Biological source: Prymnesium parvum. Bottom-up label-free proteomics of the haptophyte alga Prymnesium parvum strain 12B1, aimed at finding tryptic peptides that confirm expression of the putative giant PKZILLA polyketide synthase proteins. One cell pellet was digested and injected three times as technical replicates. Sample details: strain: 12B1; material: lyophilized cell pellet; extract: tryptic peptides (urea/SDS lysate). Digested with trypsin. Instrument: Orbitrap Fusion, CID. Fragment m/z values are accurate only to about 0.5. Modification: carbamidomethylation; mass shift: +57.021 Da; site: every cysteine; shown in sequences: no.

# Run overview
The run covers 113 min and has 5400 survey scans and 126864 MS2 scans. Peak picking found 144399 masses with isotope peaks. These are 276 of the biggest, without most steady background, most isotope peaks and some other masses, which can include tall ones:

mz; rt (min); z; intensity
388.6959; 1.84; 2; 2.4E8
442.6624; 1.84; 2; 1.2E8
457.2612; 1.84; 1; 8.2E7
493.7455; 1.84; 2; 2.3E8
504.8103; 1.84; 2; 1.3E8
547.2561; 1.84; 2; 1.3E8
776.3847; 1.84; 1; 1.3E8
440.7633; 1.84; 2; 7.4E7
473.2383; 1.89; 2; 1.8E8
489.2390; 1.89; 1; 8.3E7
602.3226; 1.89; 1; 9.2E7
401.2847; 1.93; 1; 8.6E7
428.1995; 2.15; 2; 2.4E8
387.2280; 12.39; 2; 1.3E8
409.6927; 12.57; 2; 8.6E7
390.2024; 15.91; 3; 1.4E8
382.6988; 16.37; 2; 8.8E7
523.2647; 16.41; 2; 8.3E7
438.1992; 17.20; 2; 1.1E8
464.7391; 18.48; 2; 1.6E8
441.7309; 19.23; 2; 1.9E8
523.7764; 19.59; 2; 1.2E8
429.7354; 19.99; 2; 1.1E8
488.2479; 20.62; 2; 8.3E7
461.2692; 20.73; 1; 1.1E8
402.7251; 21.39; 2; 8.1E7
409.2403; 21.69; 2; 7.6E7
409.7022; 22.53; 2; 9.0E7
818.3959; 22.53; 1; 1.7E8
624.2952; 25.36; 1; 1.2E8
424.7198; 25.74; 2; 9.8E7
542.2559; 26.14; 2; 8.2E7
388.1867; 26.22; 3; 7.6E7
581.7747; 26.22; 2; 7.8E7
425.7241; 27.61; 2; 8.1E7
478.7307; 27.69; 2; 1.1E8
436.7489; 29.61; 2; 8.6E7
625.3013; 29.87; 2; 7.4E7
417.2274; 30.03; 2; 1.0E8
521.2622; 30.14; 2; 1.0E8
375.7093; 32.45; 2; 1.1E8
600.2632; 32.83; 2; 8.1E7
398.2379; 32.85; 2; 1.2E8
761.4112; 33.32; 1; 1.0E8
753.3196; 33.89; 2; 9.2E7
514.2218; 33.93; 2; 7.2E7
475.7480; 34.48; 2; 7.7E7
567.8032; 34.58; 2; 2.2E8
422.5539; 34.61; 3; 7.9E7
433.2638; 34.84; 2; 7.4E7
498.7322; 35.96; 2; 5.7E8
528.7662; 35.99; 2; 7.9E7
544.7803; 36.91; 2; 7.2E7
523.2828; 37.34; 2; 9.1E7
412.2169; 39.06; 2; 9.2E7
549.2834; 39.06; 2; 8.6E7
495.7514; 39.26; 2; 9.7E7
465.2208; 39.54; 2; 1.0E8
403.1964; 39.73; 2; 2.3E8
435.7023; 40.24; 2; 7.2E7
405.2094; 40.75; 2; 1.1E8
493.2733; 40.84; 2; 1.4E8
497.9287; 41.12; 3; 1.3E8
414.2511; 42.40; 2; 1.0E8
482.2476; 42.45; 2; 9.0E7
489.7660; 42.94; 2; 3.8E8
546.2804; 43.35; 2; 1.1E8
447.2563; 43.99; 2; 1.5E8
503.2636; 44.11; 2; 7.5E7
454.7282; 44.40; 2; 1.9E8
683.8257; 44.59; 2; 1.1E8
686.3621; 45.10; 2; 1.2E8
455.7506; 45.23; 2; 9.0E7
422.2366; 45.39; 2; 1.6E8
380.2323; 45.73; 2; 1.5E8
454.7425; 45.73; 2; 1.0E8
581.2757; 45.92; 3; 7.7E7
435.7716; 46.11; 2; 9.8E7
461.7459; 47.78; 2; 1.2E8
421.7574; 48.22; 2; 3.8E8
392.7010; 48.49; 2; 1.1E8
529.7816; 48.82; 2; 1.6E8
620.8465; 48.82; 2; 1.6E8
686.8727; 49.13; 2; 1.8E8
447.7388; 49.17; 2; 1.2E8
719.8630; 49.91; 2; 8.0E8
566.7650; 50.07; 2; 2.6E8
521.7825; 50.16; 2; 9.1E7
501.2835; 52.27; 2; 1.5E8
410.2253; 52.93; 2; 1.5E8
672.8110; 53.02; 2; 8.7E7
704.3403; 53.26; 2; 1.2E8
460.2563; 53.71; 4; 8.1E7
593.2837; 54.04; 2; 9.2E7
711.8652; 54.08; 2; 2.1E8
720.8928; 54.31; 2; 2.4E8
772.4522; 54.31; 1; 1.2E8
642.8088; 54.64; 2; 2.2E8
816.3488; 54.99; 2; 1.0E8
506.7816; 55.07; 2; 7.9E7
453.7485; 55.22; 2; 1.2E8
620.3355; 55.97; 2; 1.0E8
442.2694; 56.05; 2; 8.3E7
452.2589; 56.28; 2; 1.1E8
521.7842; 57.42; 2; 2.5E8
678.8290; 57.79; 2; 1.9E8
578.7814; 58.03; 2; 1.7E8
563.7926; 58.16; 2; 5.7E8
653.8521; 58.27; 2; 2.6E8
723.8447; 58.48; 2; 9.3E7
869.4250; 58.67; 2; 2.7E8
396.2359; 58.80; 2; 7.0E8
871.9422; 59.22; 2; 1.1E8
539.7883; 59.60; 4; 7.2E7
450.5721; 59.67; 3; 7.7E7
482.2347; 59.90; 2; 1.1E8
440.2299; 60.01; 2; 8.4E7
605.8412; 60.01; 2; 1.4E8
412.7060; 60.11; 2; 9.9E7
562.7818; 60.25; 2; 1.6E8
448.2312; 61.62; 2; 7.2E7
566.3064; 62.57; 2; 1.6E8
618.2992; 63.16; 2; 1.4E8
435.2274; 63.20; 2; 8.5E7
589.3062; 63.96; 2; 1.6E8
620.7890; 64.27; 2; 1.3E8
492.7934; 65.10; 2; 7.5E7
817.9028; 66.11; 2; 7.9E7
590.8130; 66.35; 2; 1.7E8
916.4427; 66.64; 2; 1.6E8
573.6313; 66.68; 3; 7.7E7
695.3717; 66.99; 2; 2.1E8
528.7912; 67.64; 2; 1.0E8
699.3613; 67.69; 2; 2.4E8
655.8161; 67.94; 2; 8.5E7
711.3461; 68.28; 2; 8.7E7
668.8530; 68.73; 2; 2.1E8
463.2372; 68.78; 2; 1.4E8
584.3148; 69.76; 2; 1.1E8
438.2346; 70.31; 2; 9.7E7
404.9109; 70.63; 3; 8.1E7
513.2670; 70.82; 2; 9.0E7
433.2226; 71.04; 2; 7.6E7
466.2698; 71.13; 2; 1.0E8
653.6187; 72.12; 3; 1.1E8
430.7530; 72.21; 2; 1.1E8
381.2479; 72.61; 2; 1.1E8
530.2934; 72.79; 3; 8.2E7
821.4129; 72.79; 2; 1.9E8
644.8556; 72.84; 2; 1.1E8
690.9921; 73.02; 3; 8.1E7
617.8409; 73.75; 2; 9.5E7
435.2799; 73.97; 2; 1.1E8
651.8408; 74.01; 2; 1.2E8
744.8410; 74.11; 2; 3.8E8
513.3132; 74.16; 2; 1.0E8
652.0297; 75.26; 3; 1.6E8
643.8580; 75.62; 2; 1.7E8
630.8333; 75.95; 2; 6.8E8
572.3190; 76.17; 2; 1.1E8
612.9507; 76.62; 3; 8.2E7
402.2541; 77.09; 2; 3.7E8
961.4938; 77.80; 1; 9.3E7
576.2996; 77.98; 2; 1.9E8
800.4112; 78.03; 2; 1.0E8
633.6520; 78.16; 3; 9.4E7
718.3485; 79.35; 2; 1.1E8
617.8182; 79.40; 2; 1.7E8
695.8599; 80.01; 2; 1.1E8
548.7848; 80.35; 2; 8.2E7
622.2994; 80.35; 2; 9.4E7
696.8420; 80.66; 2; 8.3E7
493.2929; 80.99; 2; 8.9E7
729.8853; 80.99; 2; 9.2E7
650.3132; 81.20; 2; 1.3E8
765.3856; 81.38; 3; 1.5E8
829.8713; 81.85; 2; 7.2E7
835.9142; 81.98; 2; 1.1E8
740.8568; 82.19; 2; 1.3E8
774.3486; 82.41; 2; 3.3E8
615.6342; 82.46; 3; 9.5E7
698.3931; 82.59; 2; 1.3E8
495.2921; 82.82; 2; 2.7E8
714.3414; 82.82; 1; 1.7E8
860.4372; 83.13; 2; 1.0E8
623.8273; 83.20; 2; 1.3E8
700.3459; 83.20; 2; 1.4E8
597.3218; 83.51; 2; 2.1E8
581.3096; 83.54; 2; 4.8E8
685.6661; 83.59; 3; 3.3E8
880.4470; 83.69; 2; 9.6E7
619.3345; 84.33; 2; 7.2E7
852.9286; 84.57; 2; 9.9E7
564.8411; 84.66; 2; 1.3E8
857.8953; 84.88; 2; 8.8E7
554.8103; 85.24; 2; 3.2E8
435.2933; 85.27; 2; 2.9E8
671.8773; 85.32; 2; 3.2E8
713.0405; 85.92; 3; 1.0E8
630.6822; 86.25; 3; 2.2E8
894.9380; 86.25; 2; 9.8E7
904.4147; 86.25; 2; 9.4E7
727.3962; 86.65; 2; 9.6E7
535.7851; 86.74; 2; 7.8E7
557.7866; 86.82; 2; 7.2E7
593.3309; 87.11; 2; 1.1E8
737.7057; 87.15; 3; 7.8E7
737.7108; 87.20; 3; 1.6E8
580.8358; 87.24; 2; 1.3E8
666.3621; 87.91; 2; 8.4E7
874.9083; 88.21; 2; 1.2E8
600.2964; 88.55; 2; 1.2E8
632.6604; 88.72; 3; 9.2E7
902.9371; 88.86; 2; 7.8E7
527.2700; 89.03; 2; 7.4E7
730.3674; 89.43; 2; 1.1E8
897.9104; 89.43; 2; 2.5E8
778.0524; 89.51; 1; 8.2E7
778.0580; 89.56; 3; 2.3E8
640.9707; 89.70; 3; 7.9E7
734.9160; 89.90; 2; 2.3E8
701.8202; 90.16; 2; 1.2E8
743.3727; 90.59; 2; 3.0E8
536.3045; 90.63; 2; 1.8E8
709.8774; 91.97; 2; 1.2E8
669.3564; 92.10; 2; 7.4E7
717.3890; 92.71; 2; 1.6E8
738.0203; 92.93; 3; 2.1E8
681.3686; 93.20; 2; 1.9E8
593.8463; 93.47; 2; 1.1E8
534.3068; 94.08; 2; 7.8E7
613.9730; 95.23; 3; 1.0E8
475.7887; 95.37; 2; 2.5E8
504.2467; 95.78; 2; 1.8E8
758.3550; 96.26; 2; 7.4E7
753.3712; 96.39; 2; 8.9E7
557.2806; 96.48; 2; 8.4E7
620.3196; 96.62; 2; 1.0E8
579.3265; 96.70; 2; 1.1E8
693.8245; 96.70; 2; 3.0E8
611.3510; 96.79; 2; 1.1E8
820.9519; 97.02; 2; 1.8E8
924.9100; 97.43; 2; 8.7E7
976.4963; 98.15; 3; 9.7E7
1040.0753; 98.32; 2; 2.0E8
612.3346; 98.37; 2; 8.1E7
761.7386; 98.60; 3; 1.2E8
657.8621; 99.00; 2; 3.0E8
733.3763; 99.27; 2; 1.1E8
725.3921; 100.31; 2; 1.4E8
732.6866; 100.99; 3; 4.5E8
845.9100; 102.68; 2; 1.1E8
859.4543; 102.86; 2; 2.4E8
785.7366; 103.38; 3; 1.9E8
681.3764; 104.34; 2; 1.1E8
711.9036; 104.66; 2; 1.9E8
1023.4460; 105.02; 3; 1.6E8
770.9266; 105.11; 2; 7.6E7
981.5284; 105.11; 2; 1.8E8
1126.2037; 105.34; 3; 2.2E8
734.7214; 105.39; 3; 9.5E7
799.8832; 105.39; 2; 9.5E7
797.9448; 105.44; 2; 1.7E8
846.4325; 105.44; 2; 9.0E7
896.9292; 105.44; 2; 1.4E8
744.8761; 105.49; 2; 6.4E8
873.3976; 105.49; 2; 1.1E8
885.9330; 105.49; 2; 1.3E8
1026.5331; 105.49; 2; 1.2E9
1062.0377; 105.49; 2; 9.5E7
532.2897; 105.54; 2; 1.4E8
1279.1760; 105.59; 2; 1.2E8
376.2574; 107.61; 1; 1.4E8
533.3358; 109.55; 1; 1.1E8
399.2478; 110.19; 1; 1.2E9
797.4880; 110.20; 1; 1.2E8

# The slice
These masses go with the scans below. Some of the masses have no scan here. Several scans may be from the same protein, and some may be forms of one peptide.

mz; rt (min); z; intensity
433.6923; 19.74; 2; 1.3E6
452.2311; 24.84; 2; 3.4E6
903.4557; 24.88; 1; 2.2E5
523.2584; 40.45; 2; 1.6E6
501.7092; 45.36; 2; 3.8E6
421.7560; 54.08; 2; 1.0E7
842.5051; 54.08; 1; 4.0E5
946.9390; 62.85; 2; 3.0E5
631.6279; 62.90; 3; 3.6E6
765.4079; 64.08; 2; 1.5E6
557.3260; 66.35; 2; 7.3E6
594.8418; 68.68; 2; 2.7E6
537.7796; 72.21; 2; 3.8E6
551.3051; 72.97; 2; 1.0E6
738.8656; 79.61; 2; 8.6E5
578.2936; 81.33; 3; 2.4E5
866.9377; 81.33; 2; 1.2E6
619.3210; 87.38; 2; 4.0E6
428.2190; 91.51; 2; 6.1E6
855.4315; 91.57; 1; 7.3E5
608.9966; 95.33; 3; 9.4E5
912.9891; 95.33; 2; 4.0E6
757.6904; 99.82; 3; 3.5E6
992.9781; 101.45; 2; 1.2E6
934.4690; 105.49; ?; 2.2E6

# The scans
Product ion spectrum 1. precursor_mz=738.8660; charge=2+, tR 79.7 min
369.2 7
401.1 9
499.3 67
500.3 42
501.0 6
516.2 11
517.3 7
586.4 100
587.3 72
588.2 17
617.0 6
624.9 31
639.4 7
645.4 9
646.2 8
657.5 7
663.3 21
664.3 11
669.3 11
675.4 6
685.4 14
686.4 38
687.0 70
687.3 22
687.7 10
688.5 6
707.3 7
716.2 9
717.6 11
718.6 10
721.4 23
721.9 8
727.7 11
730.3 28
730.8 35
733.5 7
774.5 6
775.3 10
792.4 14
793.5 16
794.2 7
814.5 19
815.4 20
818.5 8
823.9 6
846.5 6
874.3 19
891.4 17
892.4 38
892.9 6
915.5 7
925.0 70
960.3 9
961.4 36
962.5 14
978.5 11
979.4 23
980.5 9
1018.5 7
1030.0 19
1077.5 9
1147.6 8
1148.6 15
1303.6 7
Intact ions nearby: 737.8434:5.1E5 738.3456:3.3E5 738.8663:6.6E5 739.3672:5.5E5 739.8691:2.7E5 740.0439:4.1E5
Sequence: VTEADFEVSPNLR
Probability: 99%
Protein: Succinyl-CoA--3-ketoacid-CoA transferase (AB1Y20_008428, A0AB34IQ95)
Peak identities: 499.3 y4, 586.4 y5, 685.4 y6, 814.5 y7, 961.4 y8, 1147.6 y10, 401.1 b4, 516.2 b5, 663.3 b6, 792.4 b7, 891.4 b8, 978.5 b9, 645.4 b6-H2O, 730.8 parent-NH3^2, 664.3 b6 M+1, 962.5 y8 M+1

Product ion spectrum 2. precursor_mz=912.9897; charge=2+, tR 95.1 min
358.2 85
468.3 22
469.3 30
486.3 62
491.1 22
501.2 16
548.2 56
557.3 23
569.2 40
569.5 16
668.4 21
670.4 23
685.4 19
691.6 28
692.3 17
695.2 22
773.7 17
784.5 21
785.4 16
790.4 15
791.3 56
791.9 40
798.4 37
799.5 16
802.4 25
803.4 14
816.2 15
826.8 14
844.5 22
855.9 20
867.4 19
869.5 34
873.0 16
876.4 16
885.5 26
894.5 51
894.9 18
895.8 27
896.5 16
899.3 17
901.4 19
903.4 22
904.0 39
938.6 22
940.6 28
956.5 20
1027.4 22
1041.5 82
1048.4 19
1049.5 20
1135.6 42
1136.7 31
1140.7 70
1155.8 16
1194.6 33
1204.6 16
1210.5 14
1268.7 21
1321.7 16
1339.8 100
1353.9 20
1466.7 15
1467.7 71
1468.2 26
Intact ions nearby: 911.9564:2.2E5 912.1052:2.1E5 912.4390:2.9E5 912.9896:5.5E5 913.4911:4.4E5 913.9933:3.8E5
Sequence: DGSVLNVVTAAQLAQPNK
Probability: 99%
Protein: 4-hydroxy-3-methylbut-2-en-1-yl diphosphate synthase (ferredoxin), chloroplastic (AB1Y20_000361, A0AB34K8B9)
Peak identities: 358.2 y3, 486.3 y4, 557.3 y5, 670.4 y6, 798.4 y7, 869.5 y8, 940.6 y9, 1041.5 y10, 1140.7 y11, 1353.9 y13, 1466.7 y14, 685.4 b7, 784.5 b8, 885.5 b9, 956.5 b10, 1027.4 b11, 1268.7 b13, 1339.8 b14, 1467.7 b15, 468.3 y4-H2O, 469.3 y4-NH3, 569.2 b6-NH3, 867.4 b9-H2O, 938.6 b10-H2O, 1321.7 b14-H2O, 668.4 b7-NH3 or y13-H2O^2, 904.0 parent-H2O^2, 799.5 y7 M+1

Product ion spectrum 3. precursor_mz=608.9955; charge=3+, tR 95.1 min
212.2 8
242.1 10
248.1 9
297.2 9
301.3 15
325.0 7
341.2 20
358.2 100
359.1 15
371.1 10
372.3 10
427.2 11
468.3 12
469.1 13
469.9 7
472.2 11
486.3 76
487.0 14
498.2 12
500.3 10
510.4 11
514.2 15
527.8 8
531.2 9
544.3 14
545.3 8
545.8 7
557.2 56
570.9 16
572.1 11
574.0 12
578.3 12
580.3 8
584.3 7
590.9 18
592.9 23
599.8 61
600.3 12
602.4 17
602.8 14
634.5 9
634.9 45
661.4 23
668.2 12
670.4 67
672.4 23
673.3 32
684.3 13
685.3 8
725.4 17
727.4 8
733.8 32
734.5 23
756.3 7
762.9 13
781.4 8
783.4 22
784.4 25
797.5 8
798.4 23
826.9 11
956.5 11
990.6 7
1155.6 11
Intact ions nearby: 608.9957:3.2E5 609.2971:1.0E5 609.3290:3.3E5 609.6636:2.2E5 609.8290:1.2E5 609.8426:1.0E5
Same neutral mass as scan 2, in a different charge state and at about the same time. The peaks in common include that scan's b7, b8, b10, y3, y4, y5, y6 and y7.
Sequence: DGSVLNVVTAAQLAQPNK
Probability: 99%
Protein: 4-hydroxy-3-methylbut-2-en-1-yl diphosphate synthase (ferredoxin), chloroplastic (AB1Y20_000361, A0AB34K8B9)
Peak identities: 358.2 y3, 486.3 y4, 557.2 y5, 670.4 y6, 798.4 y7, 570.9 y11^2, 733.8 y14^2, 826.9 y16^2, 472.2 b5, 685.3 b7, 784.4 b8, 956.5 b10, 514.2 b11^2, 1155.6 b12, 578.3 b12^2, 634.9 b13^2, 468.3 y4-H2O, 781.4 y7-NH3, 242.1 b3-H2O, 469.9 b10-H2O^2, 661.4 b14-H2O^2, 756.3 a8

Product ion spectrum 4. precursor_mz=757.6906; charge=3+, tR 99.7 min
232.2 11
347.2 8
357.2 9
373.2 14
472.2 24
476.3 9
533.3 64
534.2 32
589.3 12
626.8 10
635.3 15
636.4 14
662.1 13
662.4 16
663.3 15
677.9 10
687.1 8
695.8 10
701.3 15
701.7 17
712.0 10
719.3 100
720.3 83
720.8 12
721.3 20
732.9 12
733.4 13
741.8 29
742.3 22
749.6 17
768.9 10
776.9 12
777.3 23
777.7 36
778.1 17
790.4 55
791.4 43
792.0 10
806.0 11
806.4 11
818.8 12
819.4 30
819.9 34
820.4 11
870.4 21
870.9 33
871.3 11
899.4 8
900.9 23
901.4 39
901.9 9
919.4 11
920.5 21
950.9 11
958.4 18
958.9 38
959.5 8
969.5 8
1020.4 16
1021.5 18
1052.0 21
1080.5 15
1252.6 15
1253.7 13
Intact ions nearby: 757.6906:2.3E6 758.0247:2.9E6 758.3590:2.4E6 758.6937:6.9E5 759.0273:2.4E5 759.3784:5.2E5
Sequence: LGWDYPLHLGVTEAGEGEDGR
Probability: 99%
Protein: 4-hydroxy-3-methylbut-2-en-1-yl diphosphate synthase (ferredoxin), chloroplastic (AB1Y20_000361, A0AB34K8B9)
Peak identities: 232.2 y2, 347.2 y3, 476.3 y4, 533.3 y5, 662.4 y6, 719.3 y7, 790.4 y8, 919.4 y9, 1020.4 y10, 819.4 y16^2, 900.9 y17^2, 958.4 y18^2, 357.2 b3, 472.2 b4, 635.3 b5, 626.8 b11^2, 741.8 b13^2, 777.3 b14^2, 870.4 b16^2, 901.4 y9-H2O, 701.3 y7-H2O or y19^3

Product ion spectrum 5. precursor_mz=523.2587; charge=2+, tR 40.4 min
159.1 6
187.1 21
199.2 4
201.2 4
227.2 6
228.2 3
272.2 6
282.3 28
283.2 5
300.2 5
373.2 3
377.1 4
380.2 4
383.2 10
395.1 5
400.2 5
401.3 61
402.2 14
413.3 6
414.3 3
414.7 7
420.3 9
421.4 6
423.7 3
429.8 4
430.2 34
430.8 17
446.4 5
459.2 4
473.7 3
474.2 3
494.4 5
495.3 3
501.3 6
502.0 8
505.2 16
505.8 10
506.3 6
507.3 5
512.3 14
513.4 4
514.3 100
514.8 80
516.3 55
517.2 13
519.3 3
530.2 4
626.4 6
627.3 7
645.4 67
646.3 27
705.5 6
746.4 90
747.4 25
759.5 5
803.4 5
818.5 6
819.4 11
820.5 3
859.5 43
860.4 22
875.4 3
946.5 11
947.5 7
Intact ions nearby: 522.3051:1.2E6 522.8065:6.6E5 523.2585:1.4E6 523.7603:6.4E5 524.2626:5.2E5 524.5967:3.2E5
Sequence: VSLTEDPER
Probability: 99%
Protein: 4-hydroxy-3-methylbut-2-en-1-yl diphosphate synthase (ferredoxin), chloroplastic (AB1Y20_000361, A0AB34K8B9)
Peak identities: 516.3 y4, 746.4 y6, 859.5 y7, 430.2 y7^2, 946.5 y8, 187.1 b2, 300.2 b3, 282.3 b3-H2O, 512.3 b5-H2O, 159.1 a2, 272.2 a3, 373.2 a4, 383.2 b4-H2O or y3-H2O, 401.3 y3 or b4, 645.4 y5 or b6, 514.3 parent-H2O^2, 513.4 b5-H2O M+1, 517.2 y4 M+1, 747.4 y6 M+1, 860.4 y7 M+1, 947.5 y8 M+1

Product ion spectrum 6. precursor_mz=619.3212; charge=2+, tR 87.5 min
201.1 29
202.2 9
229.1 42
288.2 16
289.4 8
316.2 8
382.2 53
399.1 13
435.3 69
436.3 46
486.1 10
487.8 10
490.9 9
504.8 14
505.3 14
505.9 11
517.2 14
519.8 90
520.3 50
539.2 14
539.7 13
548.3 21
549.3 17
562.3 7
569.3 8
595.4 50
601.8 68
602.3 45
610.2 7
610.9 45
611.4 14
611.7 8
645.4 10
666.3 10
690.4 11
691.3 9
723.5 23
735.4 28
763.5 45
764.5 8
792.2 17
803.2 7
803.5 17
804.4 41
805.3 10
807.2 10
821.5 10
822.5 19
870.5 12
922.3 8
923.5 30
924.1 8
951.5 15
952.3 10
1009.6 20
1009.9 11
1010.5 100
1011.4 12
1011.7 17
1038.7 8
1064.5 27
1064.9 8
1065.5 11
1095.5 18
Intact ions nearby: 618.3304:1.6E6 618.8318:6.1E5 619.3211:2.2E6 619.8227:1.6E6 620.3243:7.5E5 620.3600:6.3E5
Sequence: DISTSDAIFIR
Probability: 99%
Protein: 4-hydroxy-3-methylbut-2-en-1-yl diphosphate synthase (ferredoxin), chloroplastic (AB1Y20_000361, A0AB34K8B9)
Peak identities: 435.3 y3, 548.3 y4, 821.5 y7, 1009.6 y9, 505.3 y9^2, 562.3 y10^2, 229.1 b2, 316.2 b3, 690.4 b7, 399.1 b4-H2O, 201.1 a2, 288.2 y2 or a3, 803.5 b8 or y7-H2O, 610.2 parent-H2O^2

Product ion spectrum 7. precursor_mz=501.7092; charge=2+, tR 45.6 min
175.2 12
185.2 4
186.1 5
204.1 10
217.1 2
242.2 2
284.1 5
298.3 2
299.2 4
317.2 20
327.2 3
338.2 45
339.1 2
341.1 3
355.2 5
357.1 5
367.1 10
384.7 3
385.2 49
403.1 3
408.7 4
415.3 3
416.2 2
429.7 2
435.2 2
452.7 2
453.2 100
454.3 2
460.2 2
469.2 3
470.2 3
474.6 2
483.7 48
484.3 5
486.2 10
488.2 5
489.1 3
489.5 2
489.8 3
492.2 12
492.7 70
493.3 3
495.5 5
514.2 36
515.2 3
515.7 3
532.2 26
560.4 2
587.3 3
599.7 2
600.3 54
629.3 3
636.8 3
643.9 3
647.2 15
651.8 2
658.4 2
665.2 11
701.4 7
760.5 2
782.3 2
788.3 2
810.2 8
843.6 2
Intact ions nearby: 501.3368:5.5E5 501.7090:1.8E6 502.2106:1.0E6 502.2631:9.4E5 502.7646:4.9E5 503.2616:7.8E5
Sequence: EGDTFDYR
Probability: 99%
Protein: 4-hydroxy-3-methylbut-2-en-1-yl diphosphate synthase (ferredoxin), chloroplastic (AB1Y20_000361, A0AB34K8B9)
Peak identities: 175.2 y1, 338.2 y2, 453.2 y3, 600.3 y4, 701.4 y5, 408.7 y6^2, 403.1 b4, 665.2 b6, 284.1 b3-H2O, 385.2 b4-H2O, 532.2 b5-H2O, 647.2 b6-H2O, 810.2 b7-H2O, 492.7 parent-H2O^2, 454.3 y3 M+1

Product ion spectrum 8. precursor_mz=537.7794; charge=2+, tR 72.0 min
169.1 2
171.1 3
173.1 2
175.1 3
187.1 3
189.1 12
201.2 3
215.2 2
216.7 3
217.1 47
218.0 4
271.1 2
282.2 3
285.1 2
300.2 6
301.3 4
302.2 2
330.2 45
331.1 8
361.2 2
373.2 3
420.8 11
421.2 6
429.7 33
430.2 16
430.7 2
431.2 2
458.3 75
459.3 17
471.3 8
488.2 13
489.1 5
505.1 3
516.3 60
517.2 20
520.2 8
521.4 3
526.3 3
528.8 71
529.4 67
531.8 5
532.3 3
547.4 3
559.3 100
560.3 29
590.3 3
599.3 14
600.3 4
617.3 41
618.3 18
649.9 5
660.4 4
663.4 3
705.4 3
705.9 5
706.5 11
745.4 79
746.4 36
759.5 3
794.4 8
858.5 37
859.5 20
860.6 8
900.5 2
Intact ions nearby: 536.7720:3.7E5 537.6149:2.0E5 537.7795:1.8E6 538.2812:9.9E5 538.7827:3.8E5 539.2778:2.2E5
Sequence: SELWTPSVR
Probability: 99%
Protein: 4-hydroxy-3-methylbut-2-en-1-yl diphosphate synthase (ferredoxin), chloroplastic (AB1Y20_000361, A0AB34K8B9)
Peak identities: 175.1 y1, 361.2 y3, 458.3 y4, 559.3 y5, 745.4 y6, 373.2 y6^2, 858.5 y7, 429.7 y7^2, 217.1 b2, 330.2 b3, 516.3 b4, 617.3 b5, 900.5 b8, 420.8 y7-H2O^2, 599.3 b5-H2O, 189.1 a2, 528.8 parent-H2O^2, 459.3 y4 M+1, 517.2 b4 M+1, 560.3 y5 M+1, 600.3 b5-H2O M+1, 618.3 b5 M+1, 746.4 y6 M+1, 859.5 y7 M+1

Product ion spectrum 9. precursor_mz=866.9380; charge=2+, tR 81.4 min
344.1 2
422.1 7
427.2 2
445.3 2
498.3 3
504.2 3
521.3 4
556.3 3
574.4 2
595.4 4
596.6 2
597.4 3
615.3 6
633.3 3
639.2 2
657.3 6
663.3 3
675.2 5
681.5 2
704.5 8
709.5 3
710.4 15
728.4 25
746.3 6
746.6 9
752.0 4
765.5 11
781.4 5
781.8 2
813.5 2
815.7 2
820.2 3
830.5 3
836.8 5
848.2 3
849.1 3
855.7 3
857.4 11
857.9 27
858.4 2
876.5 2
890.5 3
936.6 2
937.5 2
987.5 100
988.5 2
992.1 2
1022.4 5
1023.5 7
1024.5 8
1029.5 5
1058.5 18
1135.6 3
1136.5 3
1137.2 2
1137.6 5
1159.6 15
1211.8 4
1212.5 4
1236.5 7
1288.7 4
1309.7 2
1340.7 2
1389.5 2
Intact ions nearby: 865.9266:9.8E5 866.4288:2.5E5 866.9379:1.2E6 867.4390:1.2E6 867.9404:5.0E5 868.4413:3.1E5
Sequence: MVLTETAPGETVESIR
Probability: 99%
Protein: Succinyl-CoA--3-ketoacid-CoA transferase (AB1Y20_008428, A0AB34IQ95)
Peak identities: 504.2 y4, 704.5 y6, 890.5 y8, 987.5 y9, 1058.5 y10, 1159.6 y11, 1288.7 y12, 752.0 y14^2, 344.1 b3, 445.3 b4, 574.4 b5, 675.2 b6, 746.6 b7, 1029.5 b10, 427.2 b4-H2O, 556.3 b5-H2O, 657.3 b6-H2O, 728.4 b7-H2O, 1340.7 b13-H2O, 857.9 parent-H2O^2, 988.5 y9 M+1

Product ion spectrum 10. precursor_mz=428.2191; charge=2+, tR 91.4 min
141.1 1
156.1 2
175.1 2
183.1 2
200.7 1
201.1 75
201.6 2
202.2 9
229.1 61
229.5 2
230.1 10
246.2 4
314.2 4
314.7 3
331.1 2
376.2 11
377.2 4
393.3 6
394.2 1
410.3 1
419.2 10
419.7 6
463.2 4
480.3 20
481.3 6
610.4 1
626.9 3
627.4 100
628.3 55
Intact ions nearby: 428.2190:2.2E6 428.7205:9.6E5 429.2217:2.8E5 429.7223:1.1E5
Sequence: DIFSFAR
Probability: 99%
Protein: 4-hydroxy-3-methylbut-2-en-1-yl diphosphate synthase (ferredoxin), chloroplastic (AB1Y20_000361, A0AB34K8B9)
Peak identities: 175.1 y1, 246.2 y2, 393.3 y3, 480.3 y4, 627.4 y5, 314.2 y5^2, 229.1 b2, 376.2 b3, 201.1 a2, 419.2 parent-H2O^2, 377.2 b3 M+1, 394.2 y3 M+1, 481.3 y4 M+1

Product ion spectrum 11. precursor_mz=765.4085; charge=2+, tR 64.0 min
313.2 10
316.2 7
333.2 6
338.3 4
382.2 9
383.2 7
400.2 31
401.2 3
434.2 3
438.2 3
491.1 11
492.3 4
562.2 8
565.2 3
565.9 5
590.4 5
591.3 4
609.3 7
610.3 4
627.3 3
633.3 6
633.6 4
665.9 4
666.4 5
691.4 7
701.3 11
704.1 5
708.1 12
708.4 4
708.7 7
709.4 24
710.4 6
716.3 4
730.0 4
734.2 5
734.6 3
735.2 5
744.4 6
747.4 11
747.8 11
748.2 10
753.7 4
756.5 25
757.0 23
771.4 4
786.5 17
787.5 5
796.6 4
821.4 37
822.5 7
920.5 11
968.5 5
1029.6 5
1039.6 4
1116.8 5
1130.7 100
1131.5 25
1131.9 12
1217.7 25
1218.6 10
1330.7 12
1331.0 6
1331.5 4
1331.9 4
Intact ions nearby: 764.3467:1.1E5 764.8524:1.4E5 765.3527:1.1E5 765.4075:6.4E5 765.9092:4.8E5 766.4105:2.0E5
Sequence: AQLSPLVSTAAGTGEK
Probability: 99%
Protein: CCR4-NOT transcription complex subunit 10 (AB1Y20_020753, A0AB34JYC3)
Peak identities: 333.2 y3, 434.2 y4, 491.1 y5, 562.2 y6, 633.3 y7, 821.4 y9, 920.5 y10, 1130.7 y12, 565.9 y12^2, 1217.7 y13, 609.3 y13^2, 1330.7 y14, 665.9 y14^2, 730.0 y15^2, 313.2 b3, 400.2 b4, 709.4 b7, 968.5 b10, 1039.6 b11, 316.2 y3-NH3, 716.3 y8-H2O, 382.2 b4-H2O, 691.4 b7-H2O, 756.5 parent-H2O^2, 401.2 b4 M+1, 492.3 y5 M+1, 710.4 b7 M+1, 822.5 y9 M+1, 1131.5 y12 M+1, 1218.6 y13 M+1

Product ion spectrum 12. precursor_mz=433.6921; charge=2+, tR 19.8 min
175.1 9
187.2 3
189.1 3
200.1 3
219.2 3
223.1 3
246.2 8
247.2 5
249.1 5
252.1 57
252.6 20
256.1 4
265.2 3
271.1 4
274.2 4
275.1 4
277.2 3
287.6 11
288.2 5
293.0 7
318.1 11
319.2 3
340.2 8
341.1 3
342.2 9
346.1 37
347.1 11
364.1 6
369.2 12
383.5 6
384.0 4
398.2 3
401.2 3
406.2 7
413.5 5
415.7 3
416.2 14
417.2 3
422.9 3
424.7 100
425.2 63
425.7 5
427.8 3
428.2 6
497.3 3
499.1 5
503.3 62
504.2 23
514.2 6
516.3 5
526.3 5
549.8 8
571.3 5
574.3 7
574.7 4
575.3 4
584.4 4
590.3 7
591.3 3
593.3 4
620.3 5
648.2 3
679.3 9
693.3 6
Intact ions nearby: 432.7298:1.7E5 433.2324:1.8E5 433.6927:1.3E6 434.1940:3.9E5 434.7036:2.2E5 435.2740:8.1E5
Sequence: EYAPCAR
Probability: 99%
Protein: 4-hydroxy-3-methylbut-2-en-1-yl diphosphate synthase (ferredoxin), chloroplastic (AB1Y20_000361, A0AB34K8B9)
Peak identities: 175.1 y1, 246.2 y2, 406.2 y3, 503.3 y4, 252.1 y4^2, 574.3 y5, 287.6 y5^2, 369.2 y6^2, 364.1 b3, 346.1 b3-H2O, 265.2 a2, 424.7 parent-H2O^2, 504.2 y4 M+1

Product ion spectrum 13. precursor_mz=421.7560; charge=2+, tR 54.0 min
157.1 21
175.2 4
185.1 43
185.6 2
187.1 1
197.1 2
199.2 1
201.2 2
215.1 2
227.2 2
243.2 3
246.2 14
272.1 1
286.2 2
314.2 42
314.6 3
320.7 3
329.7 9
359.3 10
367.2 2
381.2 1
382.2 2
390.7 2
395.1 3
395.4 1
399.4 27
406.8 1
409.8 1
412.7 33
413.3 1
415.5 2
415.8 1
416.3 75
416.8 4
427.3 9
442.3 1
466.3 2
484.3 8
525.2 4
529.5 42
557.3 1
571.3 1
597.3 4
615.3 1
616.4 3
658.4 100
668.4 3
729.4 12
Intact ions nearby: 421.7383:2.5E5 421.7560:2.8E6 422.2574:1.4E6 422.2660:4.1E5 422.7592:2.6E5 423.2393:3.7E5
Sequence: LAEIGLAR
Probability: 99%
Protein: 4-hydroxy-3-methylbut-2-en-1-yl diphosphate synthase (ferredoxin), chloroplastic (AB1Y20_000361, A0AB34K8B9)
Peak identities: 175.2 y1, 246.2 y2, 359.3 y3, 416.3 y4, 529.5 y5, 658.4 y6, 329.7 y6^2, 729.4 y7, 185.1 b2, 314.2 b3, 427.3 b4, 484.3 b5, 597.3 b6, 668.4 b7, 320.7 y6-H2O^2, 286.2 a3, 157.1 a2 or y1-H2O, 412.7 parent-H2O^2

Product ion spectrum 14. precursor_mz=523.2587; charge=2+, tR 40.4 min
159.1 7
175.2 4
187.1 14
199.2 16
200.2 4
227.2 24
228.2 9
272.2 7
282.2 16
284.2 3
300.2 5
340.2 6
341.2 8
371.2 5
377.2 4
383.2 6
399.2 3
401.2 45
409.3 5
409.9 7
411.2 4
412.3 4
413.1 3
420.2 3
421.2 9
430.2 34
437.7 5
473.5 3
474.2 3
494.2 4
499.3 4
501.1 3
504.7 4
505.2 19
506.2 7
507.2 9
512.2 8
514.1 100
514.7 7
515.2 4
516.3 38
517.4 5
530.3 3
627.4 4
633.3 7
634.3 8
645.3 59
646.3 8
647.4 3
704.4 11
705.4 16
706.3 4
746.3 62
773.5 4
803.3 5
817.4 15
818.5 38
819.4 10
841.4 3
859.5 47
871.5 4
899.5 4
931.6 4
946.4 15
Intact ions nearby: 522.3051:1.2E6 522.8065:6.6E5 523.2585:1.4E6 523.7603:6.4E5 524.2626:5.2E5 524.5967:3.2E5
Same precursor as scan 5 and at about the same time. Recurring here: that scan's b2, b3, y4, y6, y7, y7^2 and y8.
Sequence: VSLTEDPER
Probability: 99%
Protein: 4-hydroxy-3-methylbut-2-en-1-yl diphosphate synthase (ferredoxin), chloroplastic (AB1Y20_000361, A0AB34K8B9)
Peak identities: 175.2 y1, 516.3 y4, 645.3 y5, 746.3 y6, 859.5 y7, 430.2 y7^2, 946.4 y8, 187.1 b2, 300.2 b3, 530.3 b5, 871.5 b8, 499.3 y4-NH3, 841.4 y7-H2O, 421.2 y7-H2O^2, 282.2 b3-H2O, 512.2 b5-H2O, 159.1 a2, 272.2 a3, 401.2 y3 or b4, 514.1 parent-H2O^2, 517.4 y4 M+1, 646.3 y5 M+1

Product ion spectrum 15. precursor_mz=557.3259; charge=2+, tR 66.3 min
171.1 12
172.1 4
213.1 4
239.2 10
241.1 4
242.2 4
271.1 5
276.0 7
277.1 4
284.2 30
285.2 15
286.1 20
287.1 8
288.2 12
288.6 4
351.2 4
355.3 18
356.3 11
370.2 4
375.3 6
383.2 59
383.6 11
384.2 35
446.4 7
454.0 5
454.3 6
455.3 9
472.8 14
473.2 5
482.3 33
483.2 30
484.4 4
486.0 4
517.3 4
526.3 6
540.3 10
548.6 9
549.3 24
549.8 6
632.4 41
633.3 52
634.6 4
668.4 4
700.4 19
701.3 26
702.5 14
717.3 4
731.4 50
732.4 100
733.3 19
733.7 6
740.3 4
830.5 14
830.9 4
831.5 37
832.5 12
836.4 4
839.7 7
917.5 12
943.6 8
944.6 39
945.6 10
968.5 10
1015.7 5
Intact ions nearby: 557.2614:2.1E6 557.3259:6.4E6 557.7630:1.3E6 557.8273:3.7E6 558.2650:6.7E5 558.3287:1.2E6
Sequence: VALVVADAVEK
Probability: 99%
Protein: 4-hydroxy-3-methylbut-2-en-1-yl diphosphate synthase (ferredoxin), chloroplastic (AB1Y20_000361, A0AB34K8B9)
Peak identities: 276.0 y2, 375.3 y3, 446.4 y4, 632.4 y6, 731.4 y7, 830.5 y8, 943.6 y9, 472.8 y9^2, 171.1 b2, 284.2 b3, 383.2 b4, 482.3 b5, 668.4 b7, 355.3 a4, 454.3 a5, 548.6 parent-H2O^2

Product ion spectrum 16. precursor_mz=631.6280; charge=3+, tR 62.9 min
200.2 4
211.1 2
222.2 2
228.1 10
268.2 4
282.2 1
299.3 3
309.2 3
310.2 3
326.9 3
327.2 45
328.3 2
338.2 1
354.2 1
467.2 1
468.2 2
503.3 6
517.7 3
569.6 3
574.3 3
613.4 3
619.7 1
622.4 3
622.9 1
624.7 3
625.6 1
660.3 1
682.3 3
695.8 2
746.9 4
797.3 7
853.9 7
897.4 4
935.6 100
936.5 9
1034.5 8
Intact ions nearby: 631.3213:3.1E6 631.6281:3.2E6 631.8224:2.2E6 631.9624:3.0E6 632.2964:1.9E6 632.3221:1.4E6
Sequence: VSLTEDPEREYAPCAR
Probability: 90%
Protein: 4-hydroxy-3-methylbut-2-en-1-yl diphosphate synthase (ferredoxin), chloroplastic (AB1Y20_000361, A0AB34K8B9)
Peak identities: 503.3 y4, 574.3 y5, 624.7 y10^2, 682.3 y11^2, 746.9 y12^2, 797.3 y13^2, 853.9 y14^2, 897.4 y15^2, 695.8 b12^2, 228.1 y2-H2O

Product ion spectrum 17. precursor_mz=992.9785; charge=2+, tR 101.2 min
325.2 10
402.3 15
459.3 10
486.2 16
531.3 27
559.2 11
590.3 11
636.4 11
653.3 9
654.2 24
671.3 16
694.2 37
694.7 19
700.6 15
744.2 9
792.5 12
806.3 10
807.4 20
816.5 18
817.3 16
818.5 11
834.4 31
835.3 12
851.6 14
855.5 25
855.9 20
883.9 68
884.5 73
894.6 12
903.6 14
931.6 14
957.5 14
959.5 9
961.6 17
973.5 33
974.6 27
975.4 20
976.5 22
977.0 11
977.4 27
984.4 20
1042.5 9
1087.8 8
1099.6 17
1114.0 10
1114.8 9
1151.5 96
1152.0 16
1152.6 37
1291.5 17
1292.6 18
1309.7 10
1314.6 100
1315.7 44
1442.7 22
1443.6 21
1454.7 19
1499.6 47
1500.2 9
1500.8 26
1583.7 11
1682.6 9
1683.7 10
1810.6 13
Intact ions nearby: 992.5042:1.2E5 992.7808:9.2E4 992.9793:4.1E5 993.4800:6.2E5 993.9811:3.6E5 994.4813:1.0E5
Sequence: AFGPLGQYCPSLYEVQR
Probability: 99%
Protein: 4-hydroxy-3-methylbut-2-en-1-yl diphosphate synthase (ferredoxin), chloroplastic (AB1Y20_000361, A0AB34K8B9)
Peak identities: 402.3 y3, 531.3 y4, 694.2 y5, 807.4 y6, 894.6 y7, 1151.5 y9, 1314.6 y10, 1442.7 y11, 1499.6 y12, 855.5 y14^2, 883.9 y15^2, 957.5 y16^2, 486.2 b5, 671.3 b7, 834.4 b8, 1291.5 b12, 1454.7 b13, 1583.7 b14, 973.5 y8-H2O, 653.3 b7-H2O, 654.2 b7-NH3, 977.4 b9-NH3, 835.3 b8 M+1, 1315.7 y10 M+1, 1443.6 y11 M+1

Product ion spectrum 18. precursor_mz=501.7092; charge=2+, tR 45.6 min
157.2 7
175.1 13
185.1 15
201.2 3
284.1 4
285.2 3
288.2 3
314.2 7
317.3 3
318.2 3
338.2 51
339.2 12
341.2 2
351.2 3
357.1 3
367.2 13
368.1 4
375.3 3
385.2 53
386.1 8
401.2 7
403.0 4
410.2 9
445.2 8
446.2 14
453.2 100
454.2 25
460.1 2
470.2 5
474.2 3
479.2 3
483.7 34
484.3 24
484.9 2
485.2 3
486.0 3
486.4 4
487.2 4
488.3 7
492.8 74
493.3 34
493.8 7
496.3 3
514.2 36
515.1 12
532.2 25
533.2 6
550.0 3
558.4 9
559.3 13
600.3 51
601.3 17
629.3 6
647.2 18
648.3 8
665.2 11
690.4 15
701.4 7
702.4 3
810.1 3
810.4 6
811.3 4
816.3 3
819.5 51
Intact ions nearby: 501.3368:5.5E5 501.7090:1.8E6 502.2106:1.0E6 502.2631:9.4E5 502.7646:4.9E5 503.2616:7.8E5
Same precursor as scan 7 and at about the same time. The peaks in common include that scan's b6, y1, y2, y3, y4 and y5.
Sequence: EGDTFDYR
Probability: 99%
Protein: 4-hydroxy-3-methylbut-2-en-1-yl diphosphate synthase (ferredoxin), chloroplastic (AB1Y20_000361, A0AB34K8B9)
Peak identities: 175.1 y1, 338.2 y2, 453.2 y3, 600.3 y4, 701.4 y5, 351.2 y5^2, 816.3 y6, 665.2 b6, 157.2 y1-H2O, 284.1 b3-H2O, 385.2 b4-H2O, 532.2 b5-H2O, 647.2 b6-H2O, 492.8 parent-H2O^2, 386.1 b4-H2O M+1, 454.2 y3 M+1, 533.2 b5-H2O M+1, 601.3 y4 M+1, 648.3 b6-H2O M+1, 702.4 y5 M+1

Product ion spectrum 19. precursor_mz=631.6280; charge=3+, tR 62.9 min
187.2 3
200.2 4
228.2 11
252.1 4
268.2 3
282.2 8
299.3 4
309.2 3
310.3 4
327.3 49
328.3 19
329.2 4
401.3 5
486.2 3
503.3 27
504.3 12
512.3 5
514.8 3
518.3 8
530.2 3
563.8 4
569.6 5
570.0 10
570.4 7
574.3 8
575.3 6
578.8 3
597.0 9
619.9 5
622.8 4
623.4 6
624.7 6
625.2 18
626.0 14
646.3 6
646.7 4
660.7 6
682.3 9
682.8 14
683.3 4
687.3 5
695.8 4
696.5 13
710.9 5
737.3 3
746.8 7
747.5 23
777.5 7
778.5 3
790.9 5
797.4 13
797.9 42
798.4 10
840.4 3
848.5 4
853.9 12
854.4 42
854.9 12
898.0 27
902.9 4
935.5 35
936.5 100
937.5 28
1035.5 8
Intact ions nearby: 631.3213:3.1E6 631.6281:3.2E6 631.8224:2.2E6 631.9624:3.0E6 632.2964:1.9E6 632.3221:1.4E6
Same precursor as scan 16 and at about the same time. Shared peaks include scan 16's b12^2, y4, y5, y11^2, y12^2, y13^2 and y14^2.
Sequence: VSLTEDPEREYAPCAR
Probability: 99%
Protein: 4-hydroxy-3-methylbut-2-en-1-yl diphosphate synthase (ferredoxin), chloroplastic (AB1Y20_000361, A0AB34K8B9)
Peak identities: 503.3 y4, 574.3 y5, 737.3 y6, 625.2 y10^2, 682.3 y11^2, 746.8 y12^2, 797.4 y13^2, 853.9 y14^2, 187.2 b2, 401.3 b4, 530.2 b5, 578.8 b10^2, 695.8 b12^2, 228.2 y2-H2O, 486.2 y4-NH3, 282.2 b3-H2O, 570.0 b10-H2O^2 or y14^3, 626.0 parent-H2O^3, 504.3 y4 M+1

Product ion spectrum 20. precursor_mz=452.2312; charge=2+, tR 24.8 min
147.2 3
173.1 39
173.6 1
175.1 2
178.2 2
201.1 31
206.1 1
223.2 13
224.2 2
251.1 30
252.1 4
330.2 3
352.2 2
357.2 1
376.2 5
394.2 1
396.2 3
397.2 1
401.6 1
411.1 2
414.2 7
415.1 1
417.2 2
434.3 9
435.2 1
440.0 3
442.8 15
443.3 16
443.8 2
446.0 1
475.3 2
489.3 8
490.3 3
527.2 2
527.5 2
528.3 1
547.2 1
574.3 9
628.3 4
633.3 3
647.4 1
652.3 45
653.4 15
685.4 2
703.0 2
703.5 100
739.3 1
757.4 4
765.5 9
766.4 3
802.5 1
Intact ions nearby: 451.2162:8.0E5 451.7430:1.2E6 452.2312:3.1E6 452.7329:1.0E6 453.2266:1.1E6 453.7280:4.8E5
Sequence: TVECGPIK
Probability: 99%
Protein: 4-hydroxy-3-methylbut-2-en-1-yl diphosphate synthase (ferredoxin), chloroplastic (AB1Y20_000361, A0AB34K8B9)
Peak identities: 147.2 y1, 414.2 y4, 574.3 y5, 703.5 y6, 201.1 b2, 330.2 b3, 757.4 b7, 396.2 y4-H2O, 173.1 a2, 443.3 parent-H2O^2, 415.1 y4 M+1

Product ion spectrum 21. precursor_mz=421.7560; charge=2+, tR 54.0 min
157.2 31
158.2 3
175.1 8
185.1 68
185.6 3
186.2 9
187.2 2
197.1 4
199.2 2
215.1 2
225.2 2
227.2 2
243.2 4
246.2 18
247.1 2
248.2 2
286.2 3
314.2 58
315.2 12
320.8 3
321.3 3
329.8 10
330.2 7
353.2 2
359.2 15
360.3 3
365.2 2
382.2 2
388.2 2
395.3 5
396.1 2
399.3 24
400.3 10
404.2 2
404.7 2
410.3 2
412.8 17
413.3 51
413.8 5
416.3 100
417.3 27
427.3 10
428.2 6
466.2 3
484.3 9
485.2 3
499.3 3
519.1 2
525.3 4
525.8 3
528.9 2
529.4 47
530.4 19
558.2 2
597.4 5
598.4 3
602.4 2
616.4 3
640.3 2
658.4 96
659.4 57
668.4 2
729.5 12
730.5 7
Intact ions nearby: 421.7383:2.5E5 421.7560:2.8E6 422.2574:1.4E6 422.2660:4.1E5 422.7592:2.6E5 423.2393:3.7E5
Same precursor as scan 13 and at about the same time. Recurring here: scan 13's y1, y2, y3, y4, y5, y6, y6^2 and y7.
Sequence: LAEIGLAR
Probability: 99%
Protein: 4-hydroxy-3-methylbut-2-en-1-yl diphosphate synthase (ferredoxin), chloroplastic (AB1Y20_000361, A0AB34K8B9)
Peak identities: 175.1 y1, 246.2 y2, 359.2 y3, 416.3 y4, 529.4 y5, 658.4 y6, 329.8 y6^2, 729.5 y7, 185.1 b2, 314.2 b3, 427.3 b4, 484.3 b5, 597.4 b6, 668.4 b7, 466.2 b5-H2O, 157.2 a2, 286.2 a3, 399.3 y4-NH3 or a4, 412.8 parent-H2O^2, 360.3 y3 M+1, 417.3 y4 M+1, 485.2 b5 M+1, 530.4 y5 M+1, 730.5 y7 M+1

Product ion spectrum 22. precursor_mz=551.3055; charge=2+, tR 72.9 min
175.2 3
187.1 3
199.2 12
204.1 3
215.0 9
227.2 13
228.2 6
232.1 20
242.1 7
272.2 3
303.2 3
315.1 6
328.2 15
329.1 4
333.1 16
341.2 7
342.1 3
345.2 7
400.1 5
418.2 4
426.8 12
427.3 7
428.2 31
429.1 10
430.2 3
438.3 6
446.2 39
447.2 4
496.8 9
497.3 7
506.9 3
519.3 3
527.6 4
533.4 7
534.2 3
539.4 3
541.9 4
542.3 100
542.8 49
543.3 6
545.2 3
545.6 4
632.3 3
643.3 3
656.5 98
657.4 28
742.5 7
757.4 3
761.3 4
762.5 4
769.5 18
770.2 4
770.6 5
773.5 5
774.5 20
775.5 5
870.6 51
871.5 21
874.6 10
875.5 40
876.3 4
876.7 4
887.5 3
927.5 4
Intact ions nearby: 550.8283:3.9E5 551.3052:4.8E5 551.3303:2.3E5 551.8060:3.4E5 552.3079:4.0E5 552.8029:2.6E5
Sequence: ACTLPITGLR
Probability: 99%
Protein: Succinyl-CoA--3-ketoacid-CoA transferase (AB1Y20_008428, A0AB34IQ95)
Peak identities: 175.2 y1, 345.2 y3, 656.5 y6, 769.5 y7, 870.6 y8, 232.1 b2, 333.1 b3, 446.2 b4, 757.4 b7, 927.5 b9, 328.2 y3-NH3, 426.8 y8-H2O^2, 215.0 b2-NH3, 315.1 b3-H2O, 428.2 b4-H2O, 204.1 a2, 418.2 a4, 542.3 parent-H2O^2, 429.1 b4-H2O M+1, 447.2 b4 M+1, 657.4 y6 M+1, 871.5 y8 M+1

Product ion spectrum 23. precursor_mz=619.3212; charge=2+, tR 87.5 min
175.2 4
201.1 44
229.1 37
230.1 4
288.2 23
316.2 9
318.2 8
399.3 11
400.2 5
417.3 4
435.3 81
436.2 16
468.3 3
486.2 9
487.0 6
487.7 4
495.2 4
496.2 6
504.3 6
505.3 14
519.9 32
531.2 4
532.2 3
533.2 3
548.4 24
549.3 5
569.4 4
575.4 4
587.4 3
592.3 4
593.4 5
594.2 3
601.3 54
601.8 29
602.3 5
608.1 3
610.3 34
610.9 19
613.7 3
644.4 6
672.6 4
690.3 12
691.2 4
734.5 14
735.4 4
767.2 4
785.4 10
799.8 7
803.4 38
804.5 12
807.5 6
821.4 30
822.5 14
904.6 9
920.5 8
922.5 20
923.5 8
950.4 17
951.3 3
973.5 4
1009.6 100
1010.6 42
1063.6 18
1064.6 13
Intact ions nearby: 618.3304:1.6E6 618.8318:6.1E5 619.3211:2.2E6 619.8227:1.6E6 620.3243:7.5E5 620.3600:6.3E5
The same precursor as scan 6 and at about the same time. The peaks in common include that scan's b2, b3, b7, y3, y4, y7, y9 and y9^2.
Sequence: DISTSDAIFIR
Probability: 99%
Protein: 4-hydroxy-3-methylbut-2-en-1-yl diphosphate synthase (ferredoxin), chloroplastic (AB1Y20_000361, A0AB34K8B9)
Peak identities: 175.2 y1, 435.3 y3, 548.4 y4, 734.5 y6, 821.4 y7, 922.5 y8, 1009.6 y9, 505.3 y9^2, 229.1 b2, 316.2 b3, 504.3 b5, 690.3 b7, 803.4 b8, 950.4 b9, 1063.6 b10, 904.6 y8-H2O, 399.3 b4-H2O, 486.2 b5-H2O, 601.3 b6-H2O, 785.4 b8-H2O, 201.1 a2, 288.2 y2 or a3, 610.3 parent-H2O^2, 436.2 y3 M+1, 549.3 y4 M+1, 691.2 b7 M+1, 735.4 y6 M+1, 804.5 b8 M+1, 822.5 y7 M+1, 923.5 y8 M+1, 951.3 b9 M+1, 1010.6 y9 M+1, 1064.6 b10 M+1

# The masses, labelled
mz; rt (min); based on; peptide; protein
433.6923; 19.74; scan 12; EYAPCAR; 4-hydroxy-3-methylbut-2-en-1-yl diphosphate synthase (ferredoxin), chloroplastic (A0AB34K8B9)
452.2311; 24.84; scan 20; TVECGPIK; 4-hydroxy-3-methylbut-2-en-1-yl diphosphate synthase (ferredoxin), chloroplastic (A0AB34K8B9)
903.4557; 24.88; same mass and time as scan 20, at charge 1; TVECGPIK; 4-hydroxy-3-methylbut-2-en-1-yl diphosphate synthase (ferredoxin), chloroplastic (A0AB34K8B9)
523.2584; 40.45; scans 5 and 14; VSLTEDPER; 4-hydroxy-3-methylbut-2-en-1-yl diphosphate synthase (ferredoxin), chloroplastic (A0AB34K8B9)
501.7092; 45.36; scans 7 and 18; EGDTFDYR; 4-hydroxy-3-methylbut-2-en-1-yl diphosphate synthase (ferredoxin), chloroplastic (A0AB34K8B9)
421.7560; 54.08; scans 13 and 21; LAEIGLAR; 4-hydroxy-3-methylbut-2-en-1-yl diphosphate synthase (ferredoxin), chloroplastic (A0AB34K8B9)
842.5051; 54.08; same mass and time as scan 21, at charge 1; LAEIGLAR; 4-hydroxy-3-methylbut-2-en-1-yl diphosphate synthase (ferredoxin), chloroplastic (A0AB34K8B9)
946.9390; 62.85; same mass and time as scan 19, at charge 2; VSLTEDPEREYAPCAR; 4-hydroxy-3-methylbut-2-en-1-yl diphosphate synthase (ferredoxin), chloroplastic (A0AB34K8B9)
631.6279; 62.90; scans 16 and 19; VSLTEDPEREYAPCAR; 4-hydroxy-3-methylbut-2-en-1-yl diphosphate synthase (ferredoxin), chloroplastic (A0AB34K8B9)
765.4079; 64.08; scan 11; AQLSPLVSTAAGTGEK; CCR4-NOT transcription complex subunit 10 (A0AB34JYC3)
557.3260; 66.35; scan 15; VALVVADAVEK; 4-hydroxy-3-methylbut-2-en-1-yl diphosphate synthase (ferredoxin), chloroplastic (A0AB34K8B9)
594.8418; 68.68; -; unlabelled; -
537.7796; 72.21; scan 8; SELWTPSVR; 4-hydroxy-3-methylbut-2-en-1-yl diphosphate synthase (ferredoxin), chloroplastic (A0AB34K8B9)
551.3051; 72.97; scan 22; ACTLPITGLR; Succinyl-CoA--3-ketoacid-CoA transferase (A0AB34IQ95)
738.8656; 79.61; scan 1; VTEADFEVSPNLR; Succinyl-CoA--3-ketoacid-CoA transferase (A0AB34IQ95)
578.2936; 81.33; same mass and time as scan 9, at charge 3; MVLTETAPGETVESIR; Succinyl-CoA--3-ketoacid-CoA transferase (A0AB34IQ95)
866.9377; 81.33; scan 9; MVLTETAPGETVESIR; Succinyl-CoA--3-ketoacid-CoA transferase (A0AB34IQ95)
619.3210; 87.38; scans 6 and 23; DISTSDAIFIR; 4-hydroxy-3-methylbut-2-en-1-yl diphosphate synthase (ferredoxin), chloroplastic (A0AB34K8B9)
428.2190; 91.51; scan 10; DIFSFAR; 4-hydroxy-3-methylbut-2-en-1-yl diphosphate synthase (ferredoxin), chloroplastic (A0AB34K8B9)
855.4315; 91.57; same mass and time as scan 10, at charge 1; DIFSFAR; 4-hydroxy-3-methylbut-2-en-1-yl diphosphate synthase (ferredoxin), chloroplastic (A0AB34K8B9)
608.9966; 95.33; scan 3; DGSVLNVVTAAQLAQPNK; 4-hydroxy-3-methylbut-2-en-1-yl diphosphate synthase (ferredoxin), chloroplastic (A0AB34K8B9)
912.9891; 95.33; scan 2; DGSVLNVVTAAQLAQPNK; 4-hydroxy-3-methylbut-2-en-1-yl diphosphate synthase (ferredoxin), chloroplastic (A0AB34K8B9)
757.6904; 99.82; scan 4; LGWDYPLHLGVTEAGEGEDGR; 4-hydroxy-3-methylbut-2-en-1-yl diphosphate synthase (ferredoxin), chloroplastic (A0AB34K8B9)
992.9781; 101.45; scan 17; AFGPLGQYCPSLYEVQR; 4-hydroxy-3-methylbut-2-en-1-yl diphosphate synthase (ferredoxin), chloroplastic (A0AB34K8B9)
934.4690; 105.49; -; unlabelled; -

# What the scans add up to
- Scans 1, 9 and 22: 3 peptides of Succinyl-CoA--3-ketoacid-CoA transferase (AB1Y20_008428, A0AB34IQ95). These scans cover residues 158-167, 188-203 and 205-217 of its 222 residues.
- Scans 2, 3, 4, 5, 6, 7, 8, 10, 12, 13, 14, 15, 16, 17, 18, 19, 20, 21 and 23: 13 peptides of 4-hydroxy-3-methylbut-2-en-1-yl diphosphate synthase (ferredoxin), chloroplastic (AB1Y20_000361, A0AB34K8B9). These scans cover residues 40-48, 59-75, 80-87, 164-174, 294-314, 335-358, 378-384, 394-401, 407-424 and 441-451 of its 743 residues.